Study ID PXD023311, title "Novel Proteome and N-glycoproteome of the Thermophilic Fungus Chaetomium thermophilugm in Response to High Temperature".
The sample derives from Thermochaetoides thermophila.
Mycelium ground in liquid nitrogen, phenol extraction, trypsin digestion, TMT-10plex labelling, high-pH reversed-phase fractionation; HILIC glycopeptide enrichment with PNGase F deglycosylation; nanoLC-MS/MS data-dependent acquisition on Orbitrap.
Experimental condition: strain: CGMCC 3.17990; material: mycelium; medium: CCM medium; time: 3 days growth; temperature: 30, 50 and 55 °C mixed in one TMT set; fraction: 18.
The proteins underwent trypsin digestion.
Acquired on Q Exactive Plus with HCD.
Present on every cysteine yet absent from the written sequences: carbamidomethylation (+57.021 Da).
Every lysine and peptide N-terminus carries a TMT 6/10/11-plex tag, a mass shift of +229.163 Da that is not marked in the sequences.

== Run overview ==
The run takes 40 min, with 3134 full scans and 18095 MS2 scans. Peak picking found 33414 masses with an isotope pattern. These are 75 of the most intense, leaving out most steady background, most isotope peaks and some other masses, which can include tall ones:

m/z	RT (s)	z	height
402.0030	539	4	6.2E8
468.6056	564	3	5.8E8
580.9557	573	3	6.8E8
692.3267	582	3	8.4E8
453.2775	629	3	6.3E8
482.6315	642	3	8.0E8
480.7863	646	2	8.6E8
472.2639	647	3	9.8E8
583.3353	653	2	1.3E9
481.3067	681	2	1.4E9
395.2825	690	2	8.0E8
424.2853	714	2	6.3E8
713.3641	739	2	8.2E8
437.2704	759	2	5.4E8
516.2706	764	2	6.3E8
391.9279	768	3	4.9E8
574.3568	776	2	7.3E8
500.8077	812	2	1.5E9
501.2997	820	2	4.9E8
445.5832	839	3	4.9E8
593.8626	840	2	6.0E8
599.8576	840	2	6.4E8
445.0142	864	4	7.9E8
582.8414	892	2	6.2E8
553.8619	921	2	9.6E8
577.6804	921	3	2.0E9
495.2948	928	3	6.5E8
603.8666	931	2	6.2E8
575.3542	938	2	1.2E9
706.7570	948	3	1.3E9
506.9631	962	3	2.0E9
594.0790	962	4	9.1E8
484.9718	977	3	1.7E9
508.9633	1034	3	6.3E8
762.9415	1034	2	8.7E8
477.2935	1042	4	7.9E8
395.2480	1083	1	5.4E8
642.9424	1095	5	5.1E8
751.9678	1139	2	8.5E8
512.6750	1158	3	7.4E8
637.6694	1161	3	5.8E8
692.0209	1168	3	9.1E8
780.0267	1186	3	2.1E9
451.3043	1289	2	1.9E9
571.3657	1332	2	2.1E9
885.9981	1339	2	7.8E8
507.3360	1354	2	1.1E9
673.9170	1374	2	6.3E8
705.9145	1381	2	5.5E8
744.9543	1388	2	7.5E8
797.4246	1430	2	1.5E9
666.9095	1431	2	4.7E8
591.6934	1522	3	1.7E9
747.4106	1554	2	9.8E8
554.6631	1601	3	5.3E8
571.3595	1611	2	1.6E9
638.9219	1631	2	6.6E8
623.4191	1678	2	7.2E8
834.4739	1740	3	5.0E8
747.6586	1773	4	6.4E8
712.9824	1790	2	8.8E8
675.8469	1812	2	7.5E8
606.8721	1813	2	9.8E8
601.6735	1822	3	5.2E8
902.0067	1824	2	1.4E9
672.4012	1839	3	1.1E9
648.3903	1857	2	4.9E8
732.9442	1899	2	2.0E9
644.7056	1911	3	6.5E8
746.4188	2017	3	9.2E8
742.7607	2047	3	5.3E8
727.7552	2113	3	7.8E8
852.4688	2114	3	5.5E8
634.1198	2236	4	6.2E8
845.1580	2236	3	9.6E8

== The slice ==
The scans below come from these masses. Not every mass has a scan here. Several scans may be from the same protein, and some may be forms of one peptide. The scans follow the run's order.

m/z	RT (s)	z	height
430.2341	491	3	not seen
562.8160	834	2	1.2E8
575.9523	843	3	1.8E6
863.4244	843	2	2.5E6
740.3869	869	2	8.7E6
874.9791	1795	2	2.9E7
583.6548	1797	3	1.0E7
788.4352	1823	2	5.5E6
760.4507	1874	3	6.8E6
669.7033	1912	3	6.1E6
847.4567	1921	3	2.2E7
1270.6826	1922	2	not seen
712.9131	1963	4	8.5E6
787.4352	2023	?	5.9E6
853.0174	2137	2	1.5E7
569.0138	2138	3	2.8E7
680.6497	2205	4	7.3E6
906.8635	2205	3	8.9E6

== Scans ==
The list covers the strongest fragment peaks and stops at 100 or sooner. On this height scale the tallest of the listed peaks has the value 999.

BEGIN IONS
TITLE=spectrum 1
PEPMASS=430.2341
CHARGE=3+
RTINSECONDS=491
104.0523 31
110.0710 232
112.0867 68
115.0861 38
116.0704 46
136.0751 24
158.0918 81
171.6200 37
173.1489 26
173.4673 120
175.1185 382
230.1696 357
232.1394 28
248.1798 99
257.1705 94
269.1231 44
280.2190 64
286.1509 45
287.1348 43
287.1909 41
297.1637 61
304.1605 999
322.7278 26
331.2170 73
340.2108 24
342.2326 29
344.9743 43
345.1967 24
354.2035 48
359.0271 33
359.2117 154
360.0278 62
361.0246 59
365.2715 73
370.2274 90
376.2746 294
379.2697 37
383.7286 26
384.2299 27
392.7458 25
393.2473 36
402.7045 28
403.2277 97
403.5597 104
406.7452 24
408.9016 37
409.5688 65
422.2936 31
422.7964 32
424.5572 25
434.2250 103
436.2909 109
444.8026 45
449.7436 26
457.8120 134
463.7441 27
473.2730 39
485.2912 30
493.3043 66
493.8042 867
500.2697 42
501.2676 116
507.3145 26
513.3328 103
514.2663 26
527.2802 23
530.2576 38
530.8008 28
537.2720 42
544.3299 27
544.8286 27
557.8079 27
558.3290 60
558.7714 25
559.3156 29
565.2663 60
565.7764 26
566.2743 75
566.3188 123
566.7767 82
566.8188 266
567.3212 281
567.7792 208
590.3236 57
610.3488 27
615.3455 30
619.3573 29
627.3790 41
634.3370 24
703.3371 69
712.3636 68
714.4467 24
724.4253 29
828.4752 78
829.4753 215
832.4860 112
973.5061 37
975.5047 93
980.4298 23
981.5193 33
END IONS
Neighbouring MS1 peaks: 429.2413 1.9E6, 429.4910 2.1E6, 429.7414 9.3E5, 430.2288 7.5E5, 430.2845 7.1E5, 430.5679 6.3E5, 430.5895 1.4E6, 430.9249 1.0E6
ID: GM(ox)MPNHK
P(correct): 90%
Source protein: Ribosomal protein L1-like protein (CTHT_0024940, G0S5N9, Chaetomium thermophilum)
What each peak is: imm. M (104.0523); imm. H (110.0710); whole tag (230.1696); y2^2 (257.1705); b1 (287.1909); y4-17^2 (354.2035); b2-64 (370.2274); y1 (376.2746); p-64^3 (408.9016); p-17^3 (424.5572); b2 (434.2250); b3-64 (501.2676); y2 (513.3328); a3 (537.2720); b3 (565.2663); y3-17 (610.3488); y3 (627.3790); b5-64 (712.3636); y4 (724.4253)

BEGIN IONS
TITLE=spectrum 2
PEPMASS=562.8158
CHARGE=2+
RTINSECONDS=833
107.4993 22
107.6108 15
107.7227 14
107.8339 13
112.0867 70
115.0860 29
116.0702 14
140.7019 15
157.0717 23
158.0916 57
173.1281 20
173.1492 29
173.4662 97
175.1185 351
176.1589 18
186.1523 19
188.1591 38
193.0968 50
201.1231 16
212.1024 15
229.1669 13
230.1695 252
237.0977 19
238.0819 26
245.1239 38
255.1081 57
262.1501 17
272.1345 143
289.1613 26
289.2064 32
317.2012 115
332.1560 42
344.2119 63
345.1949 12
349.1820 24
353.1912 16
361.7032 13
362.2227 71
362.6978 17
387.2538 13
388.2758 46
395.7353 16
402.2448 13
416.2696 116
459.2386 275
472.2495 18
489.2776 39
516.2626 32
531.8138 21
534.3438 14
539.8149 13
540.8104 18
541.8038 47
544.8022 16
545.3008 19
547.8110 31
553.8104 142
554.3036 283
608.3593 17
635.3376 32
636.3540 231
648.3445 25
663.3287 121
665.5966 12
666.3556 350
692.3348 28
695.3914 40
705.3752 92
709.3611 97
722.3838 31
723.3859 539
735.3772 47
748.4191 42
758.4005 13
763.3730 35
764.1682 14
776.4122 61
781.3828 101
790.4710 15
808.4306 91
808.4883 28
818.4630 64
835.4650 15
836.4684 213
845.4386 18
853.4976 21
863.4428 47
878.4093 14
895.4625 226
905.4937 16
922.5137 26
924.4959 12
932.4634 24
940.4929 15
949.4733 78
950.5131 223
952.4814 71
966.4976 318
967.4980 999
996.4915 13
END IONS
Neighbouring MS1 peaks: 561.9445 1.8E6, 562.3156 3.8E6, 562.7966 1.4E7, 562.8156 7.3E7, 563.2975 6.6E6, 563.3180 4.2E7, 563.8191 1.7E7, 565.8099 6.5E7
ID: STAFLNSR
P(correct): 60%
Other candidates: other, 40%
Source protein: Uncharacterized protein (CTHT_0067330, G0SGR9, Chaetomium thermophilum), if the peptide is right
What each peak is: imm. R-17 (112.0867); y1-17 (158.0916); y1 (175.1185); whole tag (230.1695); y2-17 (245.1239); y2 (262.1501); a1 (289.2064); b1 (317.2012); y4-17 (472.2495); p-18^2 (553.8104); p-17^2 (554.3036); a4 (608.3593); b4 (636.3540); y7 (808.4306); a7 (922.5137); b7 (950.5131)

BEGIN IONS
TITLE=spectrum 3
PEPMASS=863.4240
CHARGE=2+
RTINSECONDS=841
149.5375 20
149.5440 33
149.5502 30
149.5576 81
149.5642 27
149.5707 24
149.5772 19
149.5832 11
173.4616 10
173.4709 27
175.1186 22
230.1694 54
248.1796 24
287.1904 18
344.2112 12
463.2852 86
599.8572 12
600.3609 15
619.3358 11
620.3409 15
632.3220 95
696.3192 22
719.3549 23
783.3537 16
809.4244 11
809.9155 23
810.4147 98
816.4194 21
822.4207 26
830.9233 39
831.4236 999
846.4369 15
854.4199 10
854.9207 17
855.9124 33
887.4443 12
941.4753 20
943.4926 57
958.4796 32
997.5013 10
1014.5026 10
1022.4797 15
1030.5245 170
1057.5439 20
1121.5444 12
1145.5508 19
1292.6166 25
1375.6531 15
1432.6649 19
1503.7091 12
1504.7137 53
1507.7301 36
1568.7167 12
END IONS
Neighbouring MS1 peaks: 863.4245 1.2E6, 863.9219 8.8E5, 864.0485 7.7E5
ID: GM(ox)FDSPAAVQQSSR
P(correct): 99%
Source protein: Uncharacterized protein (CTHT_0006400, G0RYE4, Chaetomium thermophilum)
What each peak is: y1 (175.1186); whole tag (230.1694); b1 (287.1904); b4-64 (632.3220); b4 (696.3192); b5-64 (719.3549); b5 (783.3537); p-64^2 (831.4236); y8 (846.4369); p-18^2 (854.4199); p-18^2 iso1 (854.9207); b7-64 (887.4443); y9 (943.4926); b8-64 (958.4796); b8 (1022.4797); y10 (1030.5245); b9-64 (1057.5439); b9 (1121.5444); y11 (1145.5508); y12 (1292.6166); y13-64 (1375.6531)

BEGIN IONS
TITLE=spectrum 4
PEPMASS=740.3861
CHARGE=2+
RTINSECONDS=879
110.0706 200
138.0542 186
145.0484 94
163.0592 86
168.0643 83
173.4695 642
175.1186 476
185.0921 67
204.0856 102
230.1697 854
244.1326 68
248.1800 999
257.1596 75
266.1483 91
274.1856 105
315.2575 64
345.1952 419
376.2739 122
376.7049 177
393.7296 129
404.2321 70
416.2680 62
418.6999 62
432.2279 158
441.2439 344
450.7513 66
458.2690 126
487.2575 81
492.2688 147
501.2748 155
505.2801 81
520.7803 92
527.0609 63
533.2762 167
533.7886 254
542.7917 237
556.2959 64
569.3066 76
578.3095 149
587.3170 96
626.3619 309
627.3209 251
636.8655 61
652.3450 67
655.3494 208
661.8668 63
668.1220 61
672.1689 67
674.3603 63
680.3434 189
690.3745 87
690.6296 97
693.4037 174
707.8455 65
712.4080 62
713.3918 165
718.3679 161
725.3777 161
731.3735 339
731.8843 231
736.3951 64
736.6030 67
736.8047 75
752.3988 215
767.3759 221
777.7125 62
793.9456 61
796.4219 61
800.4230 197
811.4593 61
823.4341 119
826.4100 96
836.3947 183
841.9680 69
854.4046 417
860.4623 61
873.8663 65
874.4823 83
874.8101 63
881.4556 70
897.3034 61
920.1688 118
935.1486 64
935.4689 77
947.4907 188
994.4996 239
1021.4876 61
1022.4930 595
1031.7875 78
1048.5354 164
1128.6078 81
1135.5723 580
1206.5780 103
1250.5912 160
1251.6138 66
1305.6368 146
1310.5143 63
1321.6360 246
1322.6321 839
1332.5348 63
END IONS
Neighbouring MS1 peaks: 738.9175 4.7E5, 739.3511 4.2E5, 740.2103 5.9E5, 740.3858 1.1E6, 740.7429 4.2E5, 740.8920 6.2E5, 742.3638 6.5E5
ID: DSTFSSPAPSVR
P(correct): 99%
Source protein: Uncharacterized protein (CTHT_0015540, G0S208, Chaetomium thermophilum)
What each peak is: y1 (175.1186); whole tag (230.1697); y2-17 (257.1596); PAP internal (266.1483); y2 (274.1856); b1 (345.1952); a2 (404.2321); b2 (432.2279); y4-17 (441.2439); y4 (458.2690); a3 (505.2801); b3 (533.2762); y6 (626.3619); a4 (652.3450); b4 (680.3434); y7 (713.3918); p-18^2 (731.3735); b5 (767.3759); y8 (800.4230); a6 (826.4100); b6-18 (836.3947); b6 (854.4046); y9 (947.4907); a8 (994.4996); b8 (1022.4930); y10 (1048.5354); y11 (1135.5723); b10 (1206.5780); b11 (1305.6368)

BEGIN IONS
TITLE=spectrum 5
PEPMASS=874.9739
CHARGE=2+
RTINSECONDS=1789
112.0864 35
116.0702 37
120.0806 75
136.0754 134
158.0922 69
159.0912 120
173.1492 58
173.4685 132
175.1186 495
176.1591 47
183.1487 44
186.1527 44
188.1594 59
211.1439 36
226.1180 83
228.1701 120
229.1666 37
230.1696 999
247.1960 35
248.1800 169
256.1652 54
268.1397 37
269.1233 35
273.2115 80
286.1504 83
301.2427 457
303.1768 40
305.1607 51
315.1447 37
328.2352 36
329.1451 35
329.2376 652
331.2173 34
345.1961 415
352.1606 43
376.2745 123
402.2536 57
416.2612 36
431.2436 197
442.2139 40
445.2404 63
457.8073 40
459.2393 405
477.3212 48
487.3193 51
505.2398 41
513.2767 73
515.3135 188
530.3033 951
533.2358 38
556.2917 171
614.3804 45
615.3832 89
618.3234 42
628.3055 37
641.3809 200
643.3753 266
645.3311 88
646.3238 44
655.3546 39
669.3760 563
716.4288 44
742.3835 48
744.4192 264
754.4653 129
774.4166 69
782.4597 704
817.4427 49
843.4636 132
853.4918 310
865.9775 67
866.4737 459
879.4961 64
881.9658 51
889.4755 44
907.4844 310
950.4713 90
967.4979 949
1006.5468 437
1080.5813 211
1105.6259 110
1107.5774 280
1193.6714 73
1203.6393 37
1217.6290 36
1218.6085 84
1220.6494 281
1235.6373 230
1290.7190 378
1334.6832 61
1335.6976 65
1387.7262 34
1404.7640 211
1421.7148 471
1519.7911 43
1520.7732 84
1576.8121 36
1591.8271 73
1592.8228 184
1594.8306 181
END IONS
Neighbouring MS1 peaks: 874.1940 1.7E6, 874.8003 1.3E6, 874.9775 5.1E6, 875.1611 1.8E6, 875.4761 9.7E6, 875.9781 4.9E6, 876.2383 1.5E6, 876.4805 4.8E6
ID: DNPLLPQSGYLFR
P(correct): 90%
Source protein: Putative mitochondrial outer membrane beta-barrel protein (CTHT_0046540, G0S9N6, Chaetomium thermophilum)
What each peak is: imm. R-17 (112.0864); imm. F (120.0806); imm. Y (136.0754); y1-17 (158.0922); y1 (175.1186); whole tag (230.1696); y2-17 (305.1607); b1 (345.1961); a2 (431.2436); b2-17 (442.2139); b2 (459.2393); PQSGY internal (533.2358); b3 (556.2917); a4 (641.3809); y5 (655.3546); b4 (669.3760); y6 (742.3835); a5 (754.4653); b5 (782.4597); p-18^2 (865.9775); p-17^2 (866.4737); y8-17 (950.4713); y8 (967.4979); y9 (1080.5813); y10 (1193.6714); y11 (1290.7190); y12-17 (1387.7262); y12 (1404.7640)

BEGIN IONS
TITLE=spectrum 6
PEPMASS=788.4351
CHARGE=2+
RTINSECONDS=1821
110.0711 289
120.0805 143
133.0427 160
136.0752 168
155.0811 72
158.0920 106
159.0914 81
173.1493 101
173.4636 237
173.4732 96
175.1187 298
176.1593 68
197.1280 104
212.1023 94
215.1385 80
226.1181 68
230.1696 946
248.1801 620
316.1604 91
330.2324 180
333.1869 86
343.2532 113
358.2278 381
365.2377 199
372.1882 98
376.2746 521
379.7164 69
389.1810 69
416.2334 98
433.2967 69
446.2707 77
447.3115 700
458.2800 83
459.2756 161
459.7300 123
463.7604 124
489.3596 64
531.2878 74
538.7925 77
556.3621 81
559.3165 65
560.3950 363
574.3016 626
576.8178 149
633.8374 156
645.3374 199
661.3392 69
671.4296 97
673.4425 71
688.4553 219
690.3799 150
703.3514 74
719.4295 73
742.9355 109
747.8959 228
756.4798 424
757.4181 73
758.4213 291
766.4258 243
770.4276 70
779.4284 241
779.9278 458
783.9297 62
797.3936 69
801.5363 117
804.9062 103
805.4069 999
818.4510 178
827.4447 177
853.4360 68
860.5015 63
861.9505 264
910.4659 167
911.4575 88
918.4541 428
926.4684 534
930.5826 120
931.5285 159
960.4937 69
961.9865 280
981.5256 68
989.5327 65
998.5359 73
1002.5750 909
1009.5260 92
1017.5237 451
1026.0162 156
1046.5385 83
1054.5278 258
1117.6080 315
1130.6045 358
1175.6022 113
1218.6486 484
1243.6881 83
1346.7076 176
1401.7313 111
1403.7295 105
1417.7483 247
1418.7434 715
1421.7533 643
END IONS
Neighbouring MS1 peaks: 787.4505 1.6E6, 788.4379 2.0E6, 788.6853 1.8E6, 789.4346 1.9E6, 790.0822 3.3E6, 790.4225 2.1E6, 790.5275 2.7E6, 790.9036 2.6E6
ID: QTDALCVLLTGR
P(correct): 99%
Source protein: Swiss Army Knife RNA repair protein HAD domain-containing protein (CTHT_0048850, G0SB46, Chaetomium thermophilum)
What each peak is: imm. C(cam) (133.0427); y1-17 (158.0920); y1 (175.1187); whole tag (230.1696); y3-17 (316.1604); a1 (330.2324); y3 (333.1869); b1 (358.2278); y4 (446.2707); b2 (459.2756); b3 (574.3016); b4 (645.3374); b5 (758.4213); p-18^2 (779.4284); p-17^2 (779.9278); y7 (818.4510); b6 (918.4541); y8 (931.5285); a7 (989.5327); y9 (1002.5750); b7 (1017.5237); y10 (1117.6080); b8 (1130.6045); y11 (1218.6486); b9 (1243.6881)

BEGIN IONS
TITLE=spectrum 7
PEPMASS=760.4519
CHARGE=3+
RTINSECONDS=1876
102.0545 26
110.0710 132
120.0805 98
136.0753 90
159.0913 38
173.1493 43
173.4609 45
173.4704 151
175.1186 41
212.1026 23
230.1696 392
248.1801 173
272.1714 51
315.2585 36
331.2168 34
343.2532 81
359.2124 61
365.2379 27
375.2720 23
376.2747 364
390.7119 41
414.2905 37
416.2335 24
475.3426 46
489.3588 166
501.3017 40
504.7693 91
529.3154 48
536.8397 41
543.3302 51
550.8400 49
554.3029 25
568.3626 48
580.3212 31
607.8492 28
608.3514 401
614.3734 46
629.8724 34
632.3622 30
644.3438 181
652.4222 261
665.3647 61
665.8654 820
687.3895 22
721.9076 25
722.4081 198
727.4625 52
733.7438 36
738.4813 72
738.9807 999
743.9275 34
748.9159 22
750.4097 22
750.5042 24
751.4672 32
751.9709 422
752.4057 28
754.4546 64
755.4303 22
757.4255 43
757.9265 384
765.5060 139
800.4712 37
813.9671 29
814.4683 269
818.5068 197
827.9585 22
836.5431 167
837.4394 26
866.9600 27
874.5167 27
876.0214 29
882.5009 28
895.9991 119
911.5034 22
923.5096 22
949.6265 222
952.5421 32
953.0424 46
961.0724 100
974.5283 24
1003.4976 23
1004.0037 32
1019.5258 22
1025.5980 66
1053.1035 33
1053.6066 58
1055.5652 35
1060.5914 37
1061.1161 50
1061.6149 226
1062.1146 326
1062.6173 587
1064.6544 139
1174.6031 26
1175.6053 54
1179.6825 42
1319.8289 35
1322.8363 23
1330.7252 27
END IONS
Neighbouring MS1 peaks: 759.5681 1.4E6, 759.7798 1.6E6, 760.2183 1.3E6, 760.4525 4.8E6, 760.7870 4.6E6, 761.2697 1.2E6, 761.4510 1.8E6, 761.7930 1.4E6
ID: EGIDKVDDIAIYLK
P(correct): 99%
Source protein: Eukaryotic translation initiation factor 5-like protein (CTHT_0024540, G0S5E7, Chaetomium thermophilum)
What each peak is: imm. E (102.0545); imm. Y (136.0753); whole tag (230.1696); a1 (331.2168); b1 (359.2124); y1 (376.2747); b2 (416.2335); y2 (489.3588); b5^2 (501.3017); b3 (529.3154); b6^2 (550.8400); b7^2 (608.3514); b4 (644.3438); y3 (652.4222); b8^2 (665.8654); DKVD internal (687.3895); b9^2 (722.4081); b10-18^2 (748.9159); p-18^3 (754.4546); b10^2 (757.9265); y4 (765.5060); b11^2 (814.4683); y10^2 (818.5068); y5 (836.5431); y11^2 (876.0214); b12^2 (895.9991); y6 (949.6265); b13^2 (952.5421); b13^2 iso1 (953.0424); y13^2 (961.0724); y7 (1064.6544); y8 (1179.6825); b8 (1330.7252)

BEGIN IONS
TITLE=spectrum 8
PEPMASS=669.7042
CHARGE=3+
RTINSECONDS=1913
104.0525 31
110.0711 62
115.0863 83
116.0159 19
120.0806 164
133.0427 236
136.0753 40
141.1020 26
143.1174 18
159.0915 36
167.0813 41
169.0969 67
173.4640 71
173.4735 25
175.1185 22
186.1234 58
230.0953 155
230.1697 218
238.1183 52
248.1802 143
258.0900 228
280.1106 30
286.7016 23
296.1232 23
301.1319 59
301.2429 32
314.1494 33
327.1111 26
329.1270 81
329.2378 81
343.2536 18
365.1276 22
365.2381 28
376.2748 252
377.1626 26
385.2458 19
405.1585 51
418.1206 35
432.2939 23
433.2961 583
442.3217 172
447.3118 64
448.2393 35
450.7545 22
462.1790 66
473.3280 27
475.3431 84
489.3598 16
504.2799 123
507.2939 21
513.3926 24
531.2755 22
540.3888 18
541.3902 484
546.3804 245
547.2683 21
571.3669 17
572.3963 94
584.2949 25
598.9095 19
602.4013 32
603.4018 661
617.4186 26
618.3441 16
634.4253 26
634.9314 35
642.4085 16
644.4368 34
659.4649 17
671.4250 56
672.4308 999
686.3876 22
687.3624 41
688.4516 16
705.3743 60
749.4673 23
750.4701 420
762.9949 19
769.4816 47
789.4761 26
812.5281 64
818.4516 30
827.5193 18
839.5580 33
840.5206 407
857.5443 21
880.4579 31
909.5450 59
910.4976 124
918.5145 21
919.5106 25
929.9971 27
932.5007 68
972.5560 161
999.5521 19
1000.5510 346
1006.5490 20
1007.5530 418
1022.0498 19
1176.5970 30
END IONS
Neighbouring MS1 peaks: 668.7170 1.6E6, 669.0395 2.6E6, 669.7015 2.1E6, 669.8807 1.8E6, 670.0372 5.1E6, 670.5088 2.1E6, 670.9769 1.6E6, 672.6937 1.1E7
ID: VLVMPACPCFGLGK
P(correct): 99%
Source protein: Aminotransferase-like protein (CTHT_0055130, G0SBX4, Chaetomium thermophilum)
What each peak is: imm. M (104.0525); imm. F (120.0806); imm. C(cam) (133.0427); PA-28 internal (141.1020); PA internal (169.0969); CP-28 internal (230.0953); whole tag (230.1697); CP internal (258.0900); a1 (301.2429); PAC internal (329.1270); b1 (329.2378); CFG internal (365.1276); y1 (376.2748); PCF internal (405.1585); CPC internal (418.1206); y2 (433.2961); b2 (442.3217); PCFG internal (462.1790); y7^2 (504.2799); a3 (513.3926); b3 (541.3902); y3 (546.3804); y8^2 (584.2949); y4 (603.4018); a4 (644.4368); b4 (672.4308); y5 (750.4701); b5 (769.4816); a6 (812.5281); b6 (840.5206); y6 (910.4976); a7 (972.5560); b7 (1000.5510); y7 (1007.5530)

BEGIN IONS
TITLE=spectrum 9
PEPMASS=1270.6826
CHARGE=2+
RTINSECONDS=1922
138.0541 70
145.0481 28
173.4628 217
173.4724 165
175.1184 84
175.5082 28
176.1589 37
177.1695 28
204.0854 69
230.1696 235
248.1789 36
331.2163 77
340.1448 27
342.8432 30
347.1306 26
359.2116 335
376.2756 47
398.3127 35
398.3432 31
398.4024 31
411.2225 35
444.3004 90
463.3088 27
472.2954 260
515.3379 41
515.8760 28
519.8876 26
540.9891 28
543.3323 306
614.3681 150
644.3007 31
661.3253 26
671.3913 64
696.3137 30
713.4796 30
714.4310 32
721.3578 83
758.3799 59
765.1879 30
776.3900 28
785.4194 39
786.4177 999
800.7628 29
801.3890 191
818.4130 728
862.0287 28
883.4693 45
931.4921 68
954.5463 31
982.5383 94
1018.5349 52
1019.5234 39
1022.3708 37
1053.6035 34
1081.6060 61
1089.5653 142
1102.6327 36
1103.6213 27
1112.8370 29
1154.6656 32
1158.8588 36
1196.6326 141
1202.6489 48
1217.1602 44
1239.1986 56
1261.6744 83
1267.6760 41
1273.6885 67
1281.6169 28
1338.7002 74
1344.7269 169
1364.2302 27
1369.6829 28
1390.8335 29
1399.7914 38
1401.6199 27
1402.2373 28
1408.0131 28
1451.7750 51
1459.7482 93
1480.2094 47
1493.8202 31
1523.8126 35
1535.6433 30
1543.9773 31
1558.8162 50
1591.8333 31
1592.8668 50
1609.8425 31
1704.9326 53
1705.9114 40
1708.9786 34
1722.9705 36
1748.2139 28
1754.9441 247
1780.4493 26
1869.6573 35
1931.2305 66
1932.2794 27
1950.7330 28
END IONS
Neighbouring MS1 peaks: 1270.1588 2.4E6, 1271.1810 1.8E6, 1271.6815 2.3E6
ID: EIAAGDPVVDAAIASIPPSAYQR
P(correct): 99%
Source protein: MICOS complex subunit MIC60 (CTHT_0073820, G0SHY5, Chaetomium thermophilum)
What each peak is: y1 (175.1184); whole tag (230.1696); a1 (331.2163); b1 (359.2116); DPVV internal (411.2225); a2 (444.3004); b2 (472.2954); a3 (515.3379); b3 (543.3323); b4 (614.3681); PPSAYQ internal (644.3007); b5 (671.3913); y6 (721.3578); b6 (786.4177); y7-17 (801.3890); y7 (818.4130); b7 (883.4693); y8 (931.4921); a8 (954.5463); b8 (982.5383); y9 (1018.5349); b9 (1081.6060); y10 (1089.5653); b10 (1196.6326); y11 (1202.6489); p-18^2 (1261.6744); b11 (1267.6760); y12 (1273.6885); b12 (1338.7002); y13 (1344.7269); y14 (1459.7482); y15 (1558.8162); b16-18 (1704.9326); y17 (1754.9441)

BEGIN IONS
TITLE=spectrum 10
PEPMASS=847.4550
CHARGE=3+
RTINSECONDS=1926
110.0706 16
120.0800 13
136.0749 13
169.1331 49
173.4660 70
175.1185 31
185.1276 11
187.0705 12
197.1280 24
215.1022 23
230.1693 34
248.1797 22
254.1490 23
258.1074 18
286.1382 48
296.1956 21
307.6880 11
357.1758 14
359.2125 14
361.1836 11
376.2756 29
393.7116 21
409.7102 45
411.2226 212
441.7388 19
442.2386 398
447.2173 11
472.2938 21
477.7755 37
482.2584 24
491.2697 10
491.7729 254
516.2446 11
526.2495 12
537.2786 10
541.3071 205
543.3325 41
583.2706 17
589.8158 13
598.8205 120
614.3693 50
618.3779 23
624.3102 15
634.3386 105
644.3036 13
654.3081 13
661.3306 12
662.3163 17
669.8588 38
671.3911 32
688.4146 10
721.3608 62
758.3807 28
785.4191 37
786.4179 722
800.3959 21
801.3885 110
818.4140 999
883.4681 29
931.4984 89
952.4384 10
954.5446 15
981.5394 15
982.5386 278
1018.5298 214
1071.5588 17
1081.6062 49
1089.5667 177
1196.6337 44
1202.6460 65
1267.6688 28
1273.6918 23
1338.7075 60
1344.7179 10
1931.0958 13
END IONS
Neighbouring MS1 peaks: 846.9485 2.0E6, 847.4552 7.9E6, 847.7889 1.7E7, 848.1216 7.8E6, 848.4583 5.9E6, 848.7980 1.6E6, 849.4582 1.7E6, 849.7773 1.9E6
Same neutral mass as scan 9, at another charge and at about the same time. Recurring here: that scan's y6, y7, y8, y9, y10, y11, y12 and y13.
ID: EIAAGDPVVDAAIASIPPSAYQR
P(correct): 99%
Source protein: MICOS complex subunit MIC60 (CTHT_0073820, G0SHY5, Chaetomium thermophilum)
What each peak is: imm. Y (136.0749); PV-28 internal (169.1331); y1 (175.1185); IA internal (185.1276); DA internal (187.0705); PV internal (197.1280); VD internal (215.1022); whole tag (230.1693); DAA internal (258.1074); VDA internal (286.1382); PVV internal (296.1956); VDAA internal (357.1758); b1 (359.2125); y6^2 (361.1836); y7^2 (409.7102); DPVV internal (411.2226); b2 (472.2938); PVVDA internal (482.2584); PPSAY internal (516.2446); y4 (537.2786); b3 (543.3325); b4 (614.3693); y5 (624.3102); PPSAYQ internal (644.3036); b5 (671.3911); y6 (721.3608); b6 (786.4179); y7-18 (800.3959); y7-17 (801.3885); y7 (818.4140); b7 (883.4681); y8 (931.4984); a8 (954.5446); b8 (982.5386); y9 (1018.5298); y10-18 (1071.5588); b9 (1081.6062); y10 (1089.5667); b10 (1196.6337); y11 (1202.6460); b11 (1267.6688); y12 (1273.6918); b12 (1338.7075); y13 (1344.7179)

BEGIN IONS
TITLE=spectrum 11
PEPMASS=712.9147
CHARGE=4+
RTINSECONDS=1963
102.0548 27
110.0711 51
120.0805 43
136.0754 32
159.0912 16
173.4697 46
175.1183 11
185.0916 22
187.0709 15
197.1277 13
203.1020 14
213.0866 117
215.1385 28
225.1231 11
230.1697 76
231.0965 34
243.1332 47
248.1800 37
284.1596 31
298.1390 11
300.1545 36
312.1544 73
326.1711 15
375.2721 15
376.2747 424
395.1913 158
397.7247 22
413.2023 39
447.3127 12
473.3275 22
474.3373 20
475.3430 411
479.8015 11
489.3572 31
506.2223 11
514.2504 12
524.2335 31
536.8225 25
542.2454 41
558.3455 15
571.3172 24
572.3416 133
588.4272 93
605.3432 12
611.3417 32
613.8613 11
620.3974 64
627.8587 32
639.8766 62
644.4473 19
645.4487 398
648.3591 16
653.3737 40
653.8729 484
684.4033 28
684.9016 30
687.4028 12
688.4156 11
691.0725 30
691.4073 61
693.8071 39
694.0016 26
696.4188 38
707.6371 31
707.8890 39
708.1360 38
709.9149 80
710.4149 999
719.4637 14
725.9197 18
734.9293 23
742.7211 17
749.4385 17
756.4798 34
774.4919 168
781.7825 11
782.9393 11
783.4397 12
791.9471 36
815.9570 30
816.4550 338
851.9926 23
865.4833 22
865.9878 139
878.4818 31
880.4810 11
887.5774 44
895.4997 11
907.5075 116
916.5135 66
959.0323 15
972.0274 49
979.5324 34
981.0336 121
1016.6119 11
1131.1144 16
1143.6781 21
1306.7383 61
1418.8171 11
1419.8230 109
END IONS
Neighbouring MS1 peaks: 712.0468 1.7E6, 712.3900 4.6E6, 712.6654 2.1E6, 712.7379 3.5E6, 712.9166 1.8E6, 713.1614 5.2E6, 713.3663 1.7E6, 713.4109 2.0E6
ID: LKEENAYIPDVTELEGLVK isolated at M+1
P(correct): 99%
Source protein: Aminotransferase-like protein (CTHT_0055130, G0SBX4, Chaetomium thermophilum)
What each peak is: imm. E (102.0548); imm. Y (136.0754); PD-28 internal (185.0916); EG internal (187.0709); TE-28 internal (203.1020); PD internal (213.0866); EL-28 internal (215.1385); EL-18 internal (225.1231); whole tag (230.1697); TE internal (231.0965); EL internal (243.1332); LEG internal (300.1545); PDV internal (312.1544); IPD internal (326.1711); y1 (376.2747); PDVT internal (413.2023); y2 (475.3430); b4^2 (479.8015); b5^2 (536.8225); PDVTE internal (542.2454); b6^2 (572.3416); y3 (588.4272); y4 (645.4487); b7^2 (653.8729); b8^2 (710.4149); y5-18 (756.4798); y5 (774.4919); b10^2 (816.4550); b11^2 (865.9878); y6 (887.5774); b12-18^2 (907.5075); b12^2 (916.5135); b13-18^2 (972.0274); b13^2 (981.0336); y7 (1016.6119); b6 (1143.6781); b7 (1306.7383); b8 (1419.8230)

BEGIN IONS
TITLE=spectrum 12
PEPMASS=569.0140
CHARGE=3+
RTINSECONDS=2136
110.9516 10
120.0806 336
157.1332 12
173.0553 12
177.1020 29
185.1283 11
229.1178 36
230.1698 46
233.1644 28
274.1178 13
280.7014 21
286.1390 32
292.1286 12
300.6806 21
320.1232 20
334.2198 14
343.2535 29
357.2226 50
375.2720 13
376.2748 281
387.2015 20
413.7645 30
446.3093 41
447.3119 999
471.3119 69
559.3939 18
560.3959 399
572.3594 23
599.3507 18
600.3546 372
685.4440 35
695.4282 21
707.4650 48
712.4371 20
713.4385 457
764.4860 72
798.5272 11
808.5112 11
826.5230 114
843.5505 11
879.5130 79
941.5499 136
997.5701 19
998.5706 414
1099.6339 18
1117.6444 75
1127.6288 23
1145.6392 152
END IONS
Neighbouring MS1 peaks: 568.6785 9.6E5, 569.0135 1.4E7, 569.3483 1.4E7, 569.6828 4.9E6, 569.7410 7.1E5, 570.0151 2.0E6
ID: LQELLDGFIAK
P(correct): 99%
Source protein: Eukaryotic translation initiation factor 5-like protein (CTHT_0024540, G0S5E7, Chaetomium thermophilum)
What each peak is: imm. F (120.0806); IA-28 internal (157.1332); DG internal (173.0553); IA internal (185.1283); LD internal (229.1178); whole tag (230.1698); y3^2 (280.7014); LDG internal (286.1390); DGF internal (320.1232); b1 (343.2535); y1 (376.2748); y2 (447.3119); b2 (471.3119); y3 (560.3959); a3 (572.3594); b3 (600.3546); a4 (685.4440); b4-18 (695.4282); y4 (707.4650); b4 (713.4385); y5 (764.4860); a5 (798.5272); b5-18 (808.5112); b5 (826.5230); y6 (879.5130); b6 (941.5499); b7 (998.5706); a8 (1117.6444); b8-18 (1127.6288); b8 (1145.6392)

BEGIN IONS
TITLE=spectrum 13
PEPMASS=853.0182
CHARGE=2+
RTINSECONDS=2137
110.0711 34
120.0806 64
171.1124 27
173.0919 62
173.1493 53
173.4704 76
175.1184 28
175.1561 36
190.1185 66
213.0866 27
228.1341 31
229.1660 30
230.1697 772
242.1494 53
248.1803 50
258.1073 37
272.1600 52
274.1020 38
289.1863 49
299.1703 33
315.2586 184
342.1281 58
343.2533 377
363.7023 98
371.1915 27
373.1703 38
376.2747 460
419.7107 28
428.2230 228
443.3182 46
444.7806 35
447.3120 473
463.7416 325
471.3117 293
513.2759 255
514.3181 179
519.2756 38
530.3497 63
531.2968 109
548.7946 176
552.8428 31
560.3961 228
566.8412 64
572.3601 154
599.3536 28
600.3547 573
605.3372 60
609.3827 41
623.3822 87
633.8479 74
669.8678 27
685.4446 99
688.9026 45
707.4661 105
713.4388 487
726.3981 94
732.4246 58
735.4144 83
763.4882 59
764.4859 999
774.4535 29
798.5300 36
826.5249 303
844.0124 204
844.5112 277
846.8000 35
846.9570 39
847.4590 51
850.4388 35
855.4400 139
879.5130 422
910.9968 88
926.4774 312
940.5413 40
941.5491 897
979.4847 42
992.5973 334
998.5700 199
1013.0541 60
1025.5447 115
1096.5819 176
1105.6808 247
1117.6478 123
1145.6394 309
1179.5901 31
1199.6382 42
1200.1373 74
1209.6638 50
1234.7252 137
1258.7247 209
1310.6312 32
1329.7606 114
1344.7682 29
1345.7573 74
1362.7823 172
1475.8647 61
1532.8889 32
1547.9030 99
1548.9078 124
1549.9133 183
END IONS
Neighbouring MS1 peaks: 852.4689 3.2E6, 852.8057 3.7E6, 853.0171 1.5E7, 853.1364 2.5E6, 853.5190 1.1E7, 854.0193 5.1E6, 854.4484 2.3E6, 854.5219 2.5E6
Same neutral mass as scan 12, in a different charge state and at about the same time. Shared peaks include scan 12's b7, b8, y1, y2, y3, y4, y5 and y6.
ID: LQELLDGFIAK
P(correct): 99%
Source protein: Eukaryotic translation initiation factor 5-like protein (CTHT_0024540, G0S5E7, Chaetomium thermophilum)
What each peak is: imm. F (120.0806); whole tag (230.1697); QE internal (258.1073); a1 (315.2586); b1 (343.2533); QEL internal (371.1915); y1 (376.2747); a2 (443.3182); y2 (447.3120); b2 (471.3117); y3 (560.3961); a3 (572.3601); b3 (600.3547); a4 (685.4446); y4 (707.4661); b4 (713.4388); y5 (764.4859); a5 (798.5300); b5 (826.5249); p-18^2 (844.0124); p-17^2 (844.5112); y6 (879.5130); b6 (941.5491); y7 (992.5973); b7 (998.5700); y8 (1105.6808); a8 (1117.6478); b8 (1145.6394); y9 (1234.7252); b9 (1258.7247); b10 (1329.7606); y10-18 (1344.7682); y10-17 (1345.7573); y10 (1362.7823)
Apparently also in the isolation window: SVDKPFLMSIEDVFSIGGR, charge 3, m/z 852.46; its peaks: y1 (175.1184); b3 (531.2968); y7 (735.4144); y8 (850.4388); y9 (979.4847); y12 (1310.6312)

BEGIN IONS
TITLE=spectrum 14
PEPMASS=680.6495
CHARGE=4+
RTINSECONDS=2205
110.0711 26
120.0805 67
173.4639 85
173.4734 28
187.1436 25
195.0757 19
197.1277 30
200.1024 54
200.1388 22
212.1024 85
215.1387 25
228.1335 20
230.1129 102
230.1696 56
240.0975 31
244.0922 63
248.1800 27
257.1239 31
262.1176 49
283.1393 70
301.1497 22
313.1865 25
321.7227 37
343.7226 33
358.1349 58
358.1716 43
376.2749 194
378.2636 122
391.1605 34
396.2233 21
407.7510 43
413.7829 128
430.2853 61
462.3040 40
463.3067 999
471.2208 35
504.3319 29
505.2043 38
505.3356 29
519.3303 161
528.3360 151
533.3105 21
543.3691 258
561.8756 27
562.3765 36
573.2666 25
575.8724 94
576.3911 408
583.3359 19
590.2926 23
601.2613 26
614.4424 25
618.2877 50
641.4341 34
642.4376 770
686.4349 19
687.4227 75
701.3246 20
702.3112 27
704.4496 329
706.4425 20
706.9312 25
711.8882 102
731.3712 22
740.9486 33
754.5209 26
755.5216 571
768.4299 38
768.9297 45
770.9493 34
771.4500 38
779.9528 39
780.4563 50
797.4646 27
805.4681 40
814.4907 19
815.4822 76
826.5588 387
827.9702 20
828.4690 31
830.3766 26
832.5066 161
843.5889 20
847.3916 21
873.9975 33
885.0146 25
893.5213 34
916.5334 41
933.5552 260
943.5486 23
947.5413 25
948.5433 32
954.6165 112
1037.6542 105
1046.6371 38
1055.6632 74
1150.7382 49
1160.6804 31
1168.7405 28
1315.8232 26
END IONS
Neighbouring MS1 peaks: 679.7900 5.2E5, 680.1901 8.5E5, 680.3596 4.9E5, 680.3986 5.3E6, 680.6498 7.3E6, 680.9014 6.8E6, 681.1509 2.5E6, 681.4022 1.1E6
ID: TVLVLAQTLFNENITQQISK isolated at M+1
P(correct): 99%
Source protein: Eukaryotic translation initiation factor 5-like protein (CTHT_0024540, G0S5E7, Chaetomium thermophilum)
What each peak is: imm. F (120.0805); TL-28 internal (187.1436); TL-18 internal (197.1277); AQ internal (200.1024); NI-28 internal (200.1388); QT-18 internal (212.1024); TL internal (215.1387); NI internal (228.1335); QT internal (230.1129); whole tag (230.1696); NE internal (244.0922); QQ internal (257.1239); FN internal (262.1176); AQT-18 internal (283.1393); AQT internal (301.1497); LAQ internal (313.1865); y4-18^2 (343.7226); NEN internal (358.1349); TQQ internal (358.1716); y1 (376.2749); FNE internal (391.1605); y5-18^2 (407.7510); b2 (430.2853); y2 (463.3067); NENI internal (471.2208); FNEN internal (505.2043); b3 (543.3691); y3 (576.3911); a4 (614.4424); b4 (642.4376); y4-18 (686.4349); y4-17 (687.4227); y4 (704.4496); b5 (755.5216); y5-18 (814.4907); y5-17 (815.4822); b6 (826.5588); y5 (832.5066); y6-17 (916.5334); y6 (933.5552); b7 (954.6165); b8-18 (1037.6542); y7 (1046.6371); b8 (1055.6632); b9-18 (1150.7382); y8 (1160.6804); b9 (1168.7405); b10 (1315.8232)

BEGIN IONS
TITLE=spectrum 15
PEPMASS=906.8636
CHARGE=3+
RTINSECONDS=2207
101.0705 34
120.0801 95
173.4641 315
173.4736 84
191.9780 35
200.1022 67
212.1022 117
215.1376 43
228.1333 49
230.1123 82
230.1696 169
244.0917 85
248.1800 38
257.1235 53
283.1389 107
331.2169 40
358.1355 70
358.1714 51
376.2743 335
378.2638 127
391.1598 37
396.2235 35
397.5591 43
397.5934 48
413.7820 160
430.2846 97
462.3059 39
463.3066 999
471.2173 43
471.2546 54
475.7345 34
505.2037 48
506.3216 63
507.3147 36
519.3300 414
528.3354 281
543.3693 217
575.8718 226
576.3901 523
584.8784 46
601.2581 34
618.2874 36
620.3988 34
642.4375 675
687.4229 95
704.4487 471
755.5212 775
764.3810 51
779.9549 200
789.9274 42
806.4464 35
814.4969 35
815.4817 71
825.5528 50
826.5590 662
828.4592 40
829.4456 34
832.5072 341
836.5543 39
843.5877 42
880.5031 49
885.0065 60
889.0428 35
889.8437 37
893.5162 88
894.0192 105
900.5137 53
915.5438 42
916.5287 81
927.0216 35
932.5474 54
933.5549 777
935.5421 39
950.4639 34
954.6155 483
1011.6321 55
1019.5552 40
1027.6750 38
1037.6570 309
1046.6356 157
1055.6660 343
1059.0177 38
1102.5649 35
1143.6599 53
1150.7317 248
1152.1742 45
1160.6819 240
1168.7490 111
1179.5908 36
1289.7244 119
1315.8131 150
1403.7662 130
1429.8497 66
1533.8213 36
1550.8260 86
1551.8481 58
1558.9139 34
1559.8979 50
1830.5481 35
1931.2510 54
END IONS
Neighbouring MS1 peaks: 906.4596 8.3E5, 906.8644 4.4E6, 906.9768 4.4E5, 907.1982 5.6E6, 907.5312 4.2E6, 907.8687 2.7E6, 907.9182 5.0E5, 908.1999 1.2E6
ID: TVLVLAQTLFNENITQQISK
P(correct): 99%
Source protein: Eukaryotic translation initiation factor 5-like protein (CTHT_0024540, G0S5E7, Chaetomium thermophilum)
What each peak is: imm. Q (101.0705); imm. F (120.0801); AQ internal (200.1022); QT-18 internal (212.1022); TL internal (215.1376); NI internal (228.1333); QT internal (230.1123); whole tag (230.1696); NE internal (244.0917); QQ internal (257.1235); b1 (331.2169); NEN internal (358.1355); TQQ internal (358.1714); y1 (376.2743); FNE internal (391.1598); b2 (430.2846); y2 (463.3066); NENI internal (471.2173); ITQQ internal (471.2546); FNEN internal (505.2037); b3 (543.3693); y3 (576.3901); b4 (642.4375); y4-17 (687.4229); y4 (704.4487); b5 (755.5212); y5-18 (814.4969); y5-17 (815.4817); b6 (826.5590); y5 (832.5072); y6-18 (915.5438); y6-17 (916.5287); y6 (933.5549); b7 (954.6155); a8 (1027.6750); b8-18 (1037.6570); y7 (1046.6356); b8 (1055.6660); y8-17 (1143.6599); b9-18 (1150.7317); y8 (1160.6819); b9 (1168.7490); y9 (1289.7244); b10 (1315.8131); y10 (1403.7662); b11 (1429.8497); y11-17 (1533.8213); y11 (1550.8260); b12 (1558.9139)

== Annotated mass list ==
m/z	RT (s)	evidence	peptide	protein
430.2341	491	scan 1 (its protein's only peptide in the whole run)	GM(ox)MPNHK	Ribosomal protein L1-like protein (G0S5N9) (rests on one peptide)
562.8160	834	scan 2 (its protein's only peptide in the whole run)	STAFLNSR (uncertain)	Uncharacterized protein (G0SGR9), if the peptide is right (rests on one peptide)
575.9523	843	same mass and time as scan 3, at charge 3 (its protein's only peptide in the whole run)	GM(ox)FDSPAAVQQSSR	Uncharacterized protein (G0RYE4) (rests on one peptide)
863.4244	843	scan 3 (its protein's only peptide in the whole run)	GM(ox)FDSPAAVQQSSR	Uncharacterized protein (G0RYE4) (rests on one peptide)
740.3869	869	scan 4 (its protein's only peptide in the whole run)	DSTFSSPAPSVR	Uncharacterized protein (G0S208) (rests on one peptide)
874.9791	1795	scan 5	DNPLLPQSGYLFR	Putative mitochondrial outer membrane beta-barrel protein (G0S9N6)
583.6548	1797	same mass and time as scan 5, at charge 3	DNPLLPQSGYLFR	Putative mitochondrial outer membrane beta-barrel protein (G0S9N6)
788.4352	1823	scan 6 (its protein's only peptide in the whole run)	QTDALCVLLTGR	Swiss Army Knife RNA repair protein HAD domain-containing protein (G0SB46) (rests on one peptide)
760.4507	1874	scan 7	EGIDKVDDIAIYLK	Eukaryotic translation initiation factor 5-like protein (G0S5E7)
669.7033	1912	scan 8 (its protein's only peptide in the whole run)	VLVMPACPCFGLGK	Aminotransferase-like protein (G0SBX4) (rests on one peptide)
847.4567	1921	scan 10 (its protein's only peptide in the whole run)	EIAAGDPVVDAAIASIPPSAYQR	MICOS complex subunit MIC60 (G0SHY5) (rests on one peptide)
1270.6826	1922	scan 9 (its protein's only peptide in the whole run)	EIAAGDPVVDAAIASIPPSAYQR	MICOS complex subunit MIC60 (G0SHY5) (rests on one peptide)
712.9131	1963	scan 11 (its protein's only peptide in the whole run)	LKEENAYIPDVTELEGLVK isolated at M+1	Aminotransferase-like protein (G0SBX4) (rests on one peptide)
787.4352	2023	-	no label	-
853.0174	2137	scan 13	LQELLDGFIAK	Eukaryotic translation initiation factor 5-like protein (G0S5E7)
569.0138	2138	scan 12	LQELLDGFIAK	Eukaryotic translation initiation factor 5-like protein (G0S5E7)
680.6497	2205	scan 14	TVLVLAQTLFNENITQQISK isolated at M+1	Eukaryotic translation initiation factor 5-like protein (G0S5E7)
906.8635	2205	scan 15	TVLVLAQTLFNENITQQISK	Eukaryotic translation initiation factor 5-like protein (G0S5E7)

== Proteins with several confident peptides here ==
- Scans 7, 12, 13, 14 and 15: 3 peptides of Eukaryotic translation initiation factor 5-like protein (CTHT_0024540, G0S5E7, Chaetomium thermophilum). These scans cover residues 87-97, 286-299 and 311-330 of its 433 residues.
- Scans 8 and 11: 2 peptides of Aminotransferase-like protein (CTHT_0055130, G0SBX4, Chaetomium thermophilum). These scans cover residues 140-158 and 353-366 of its 399 residues.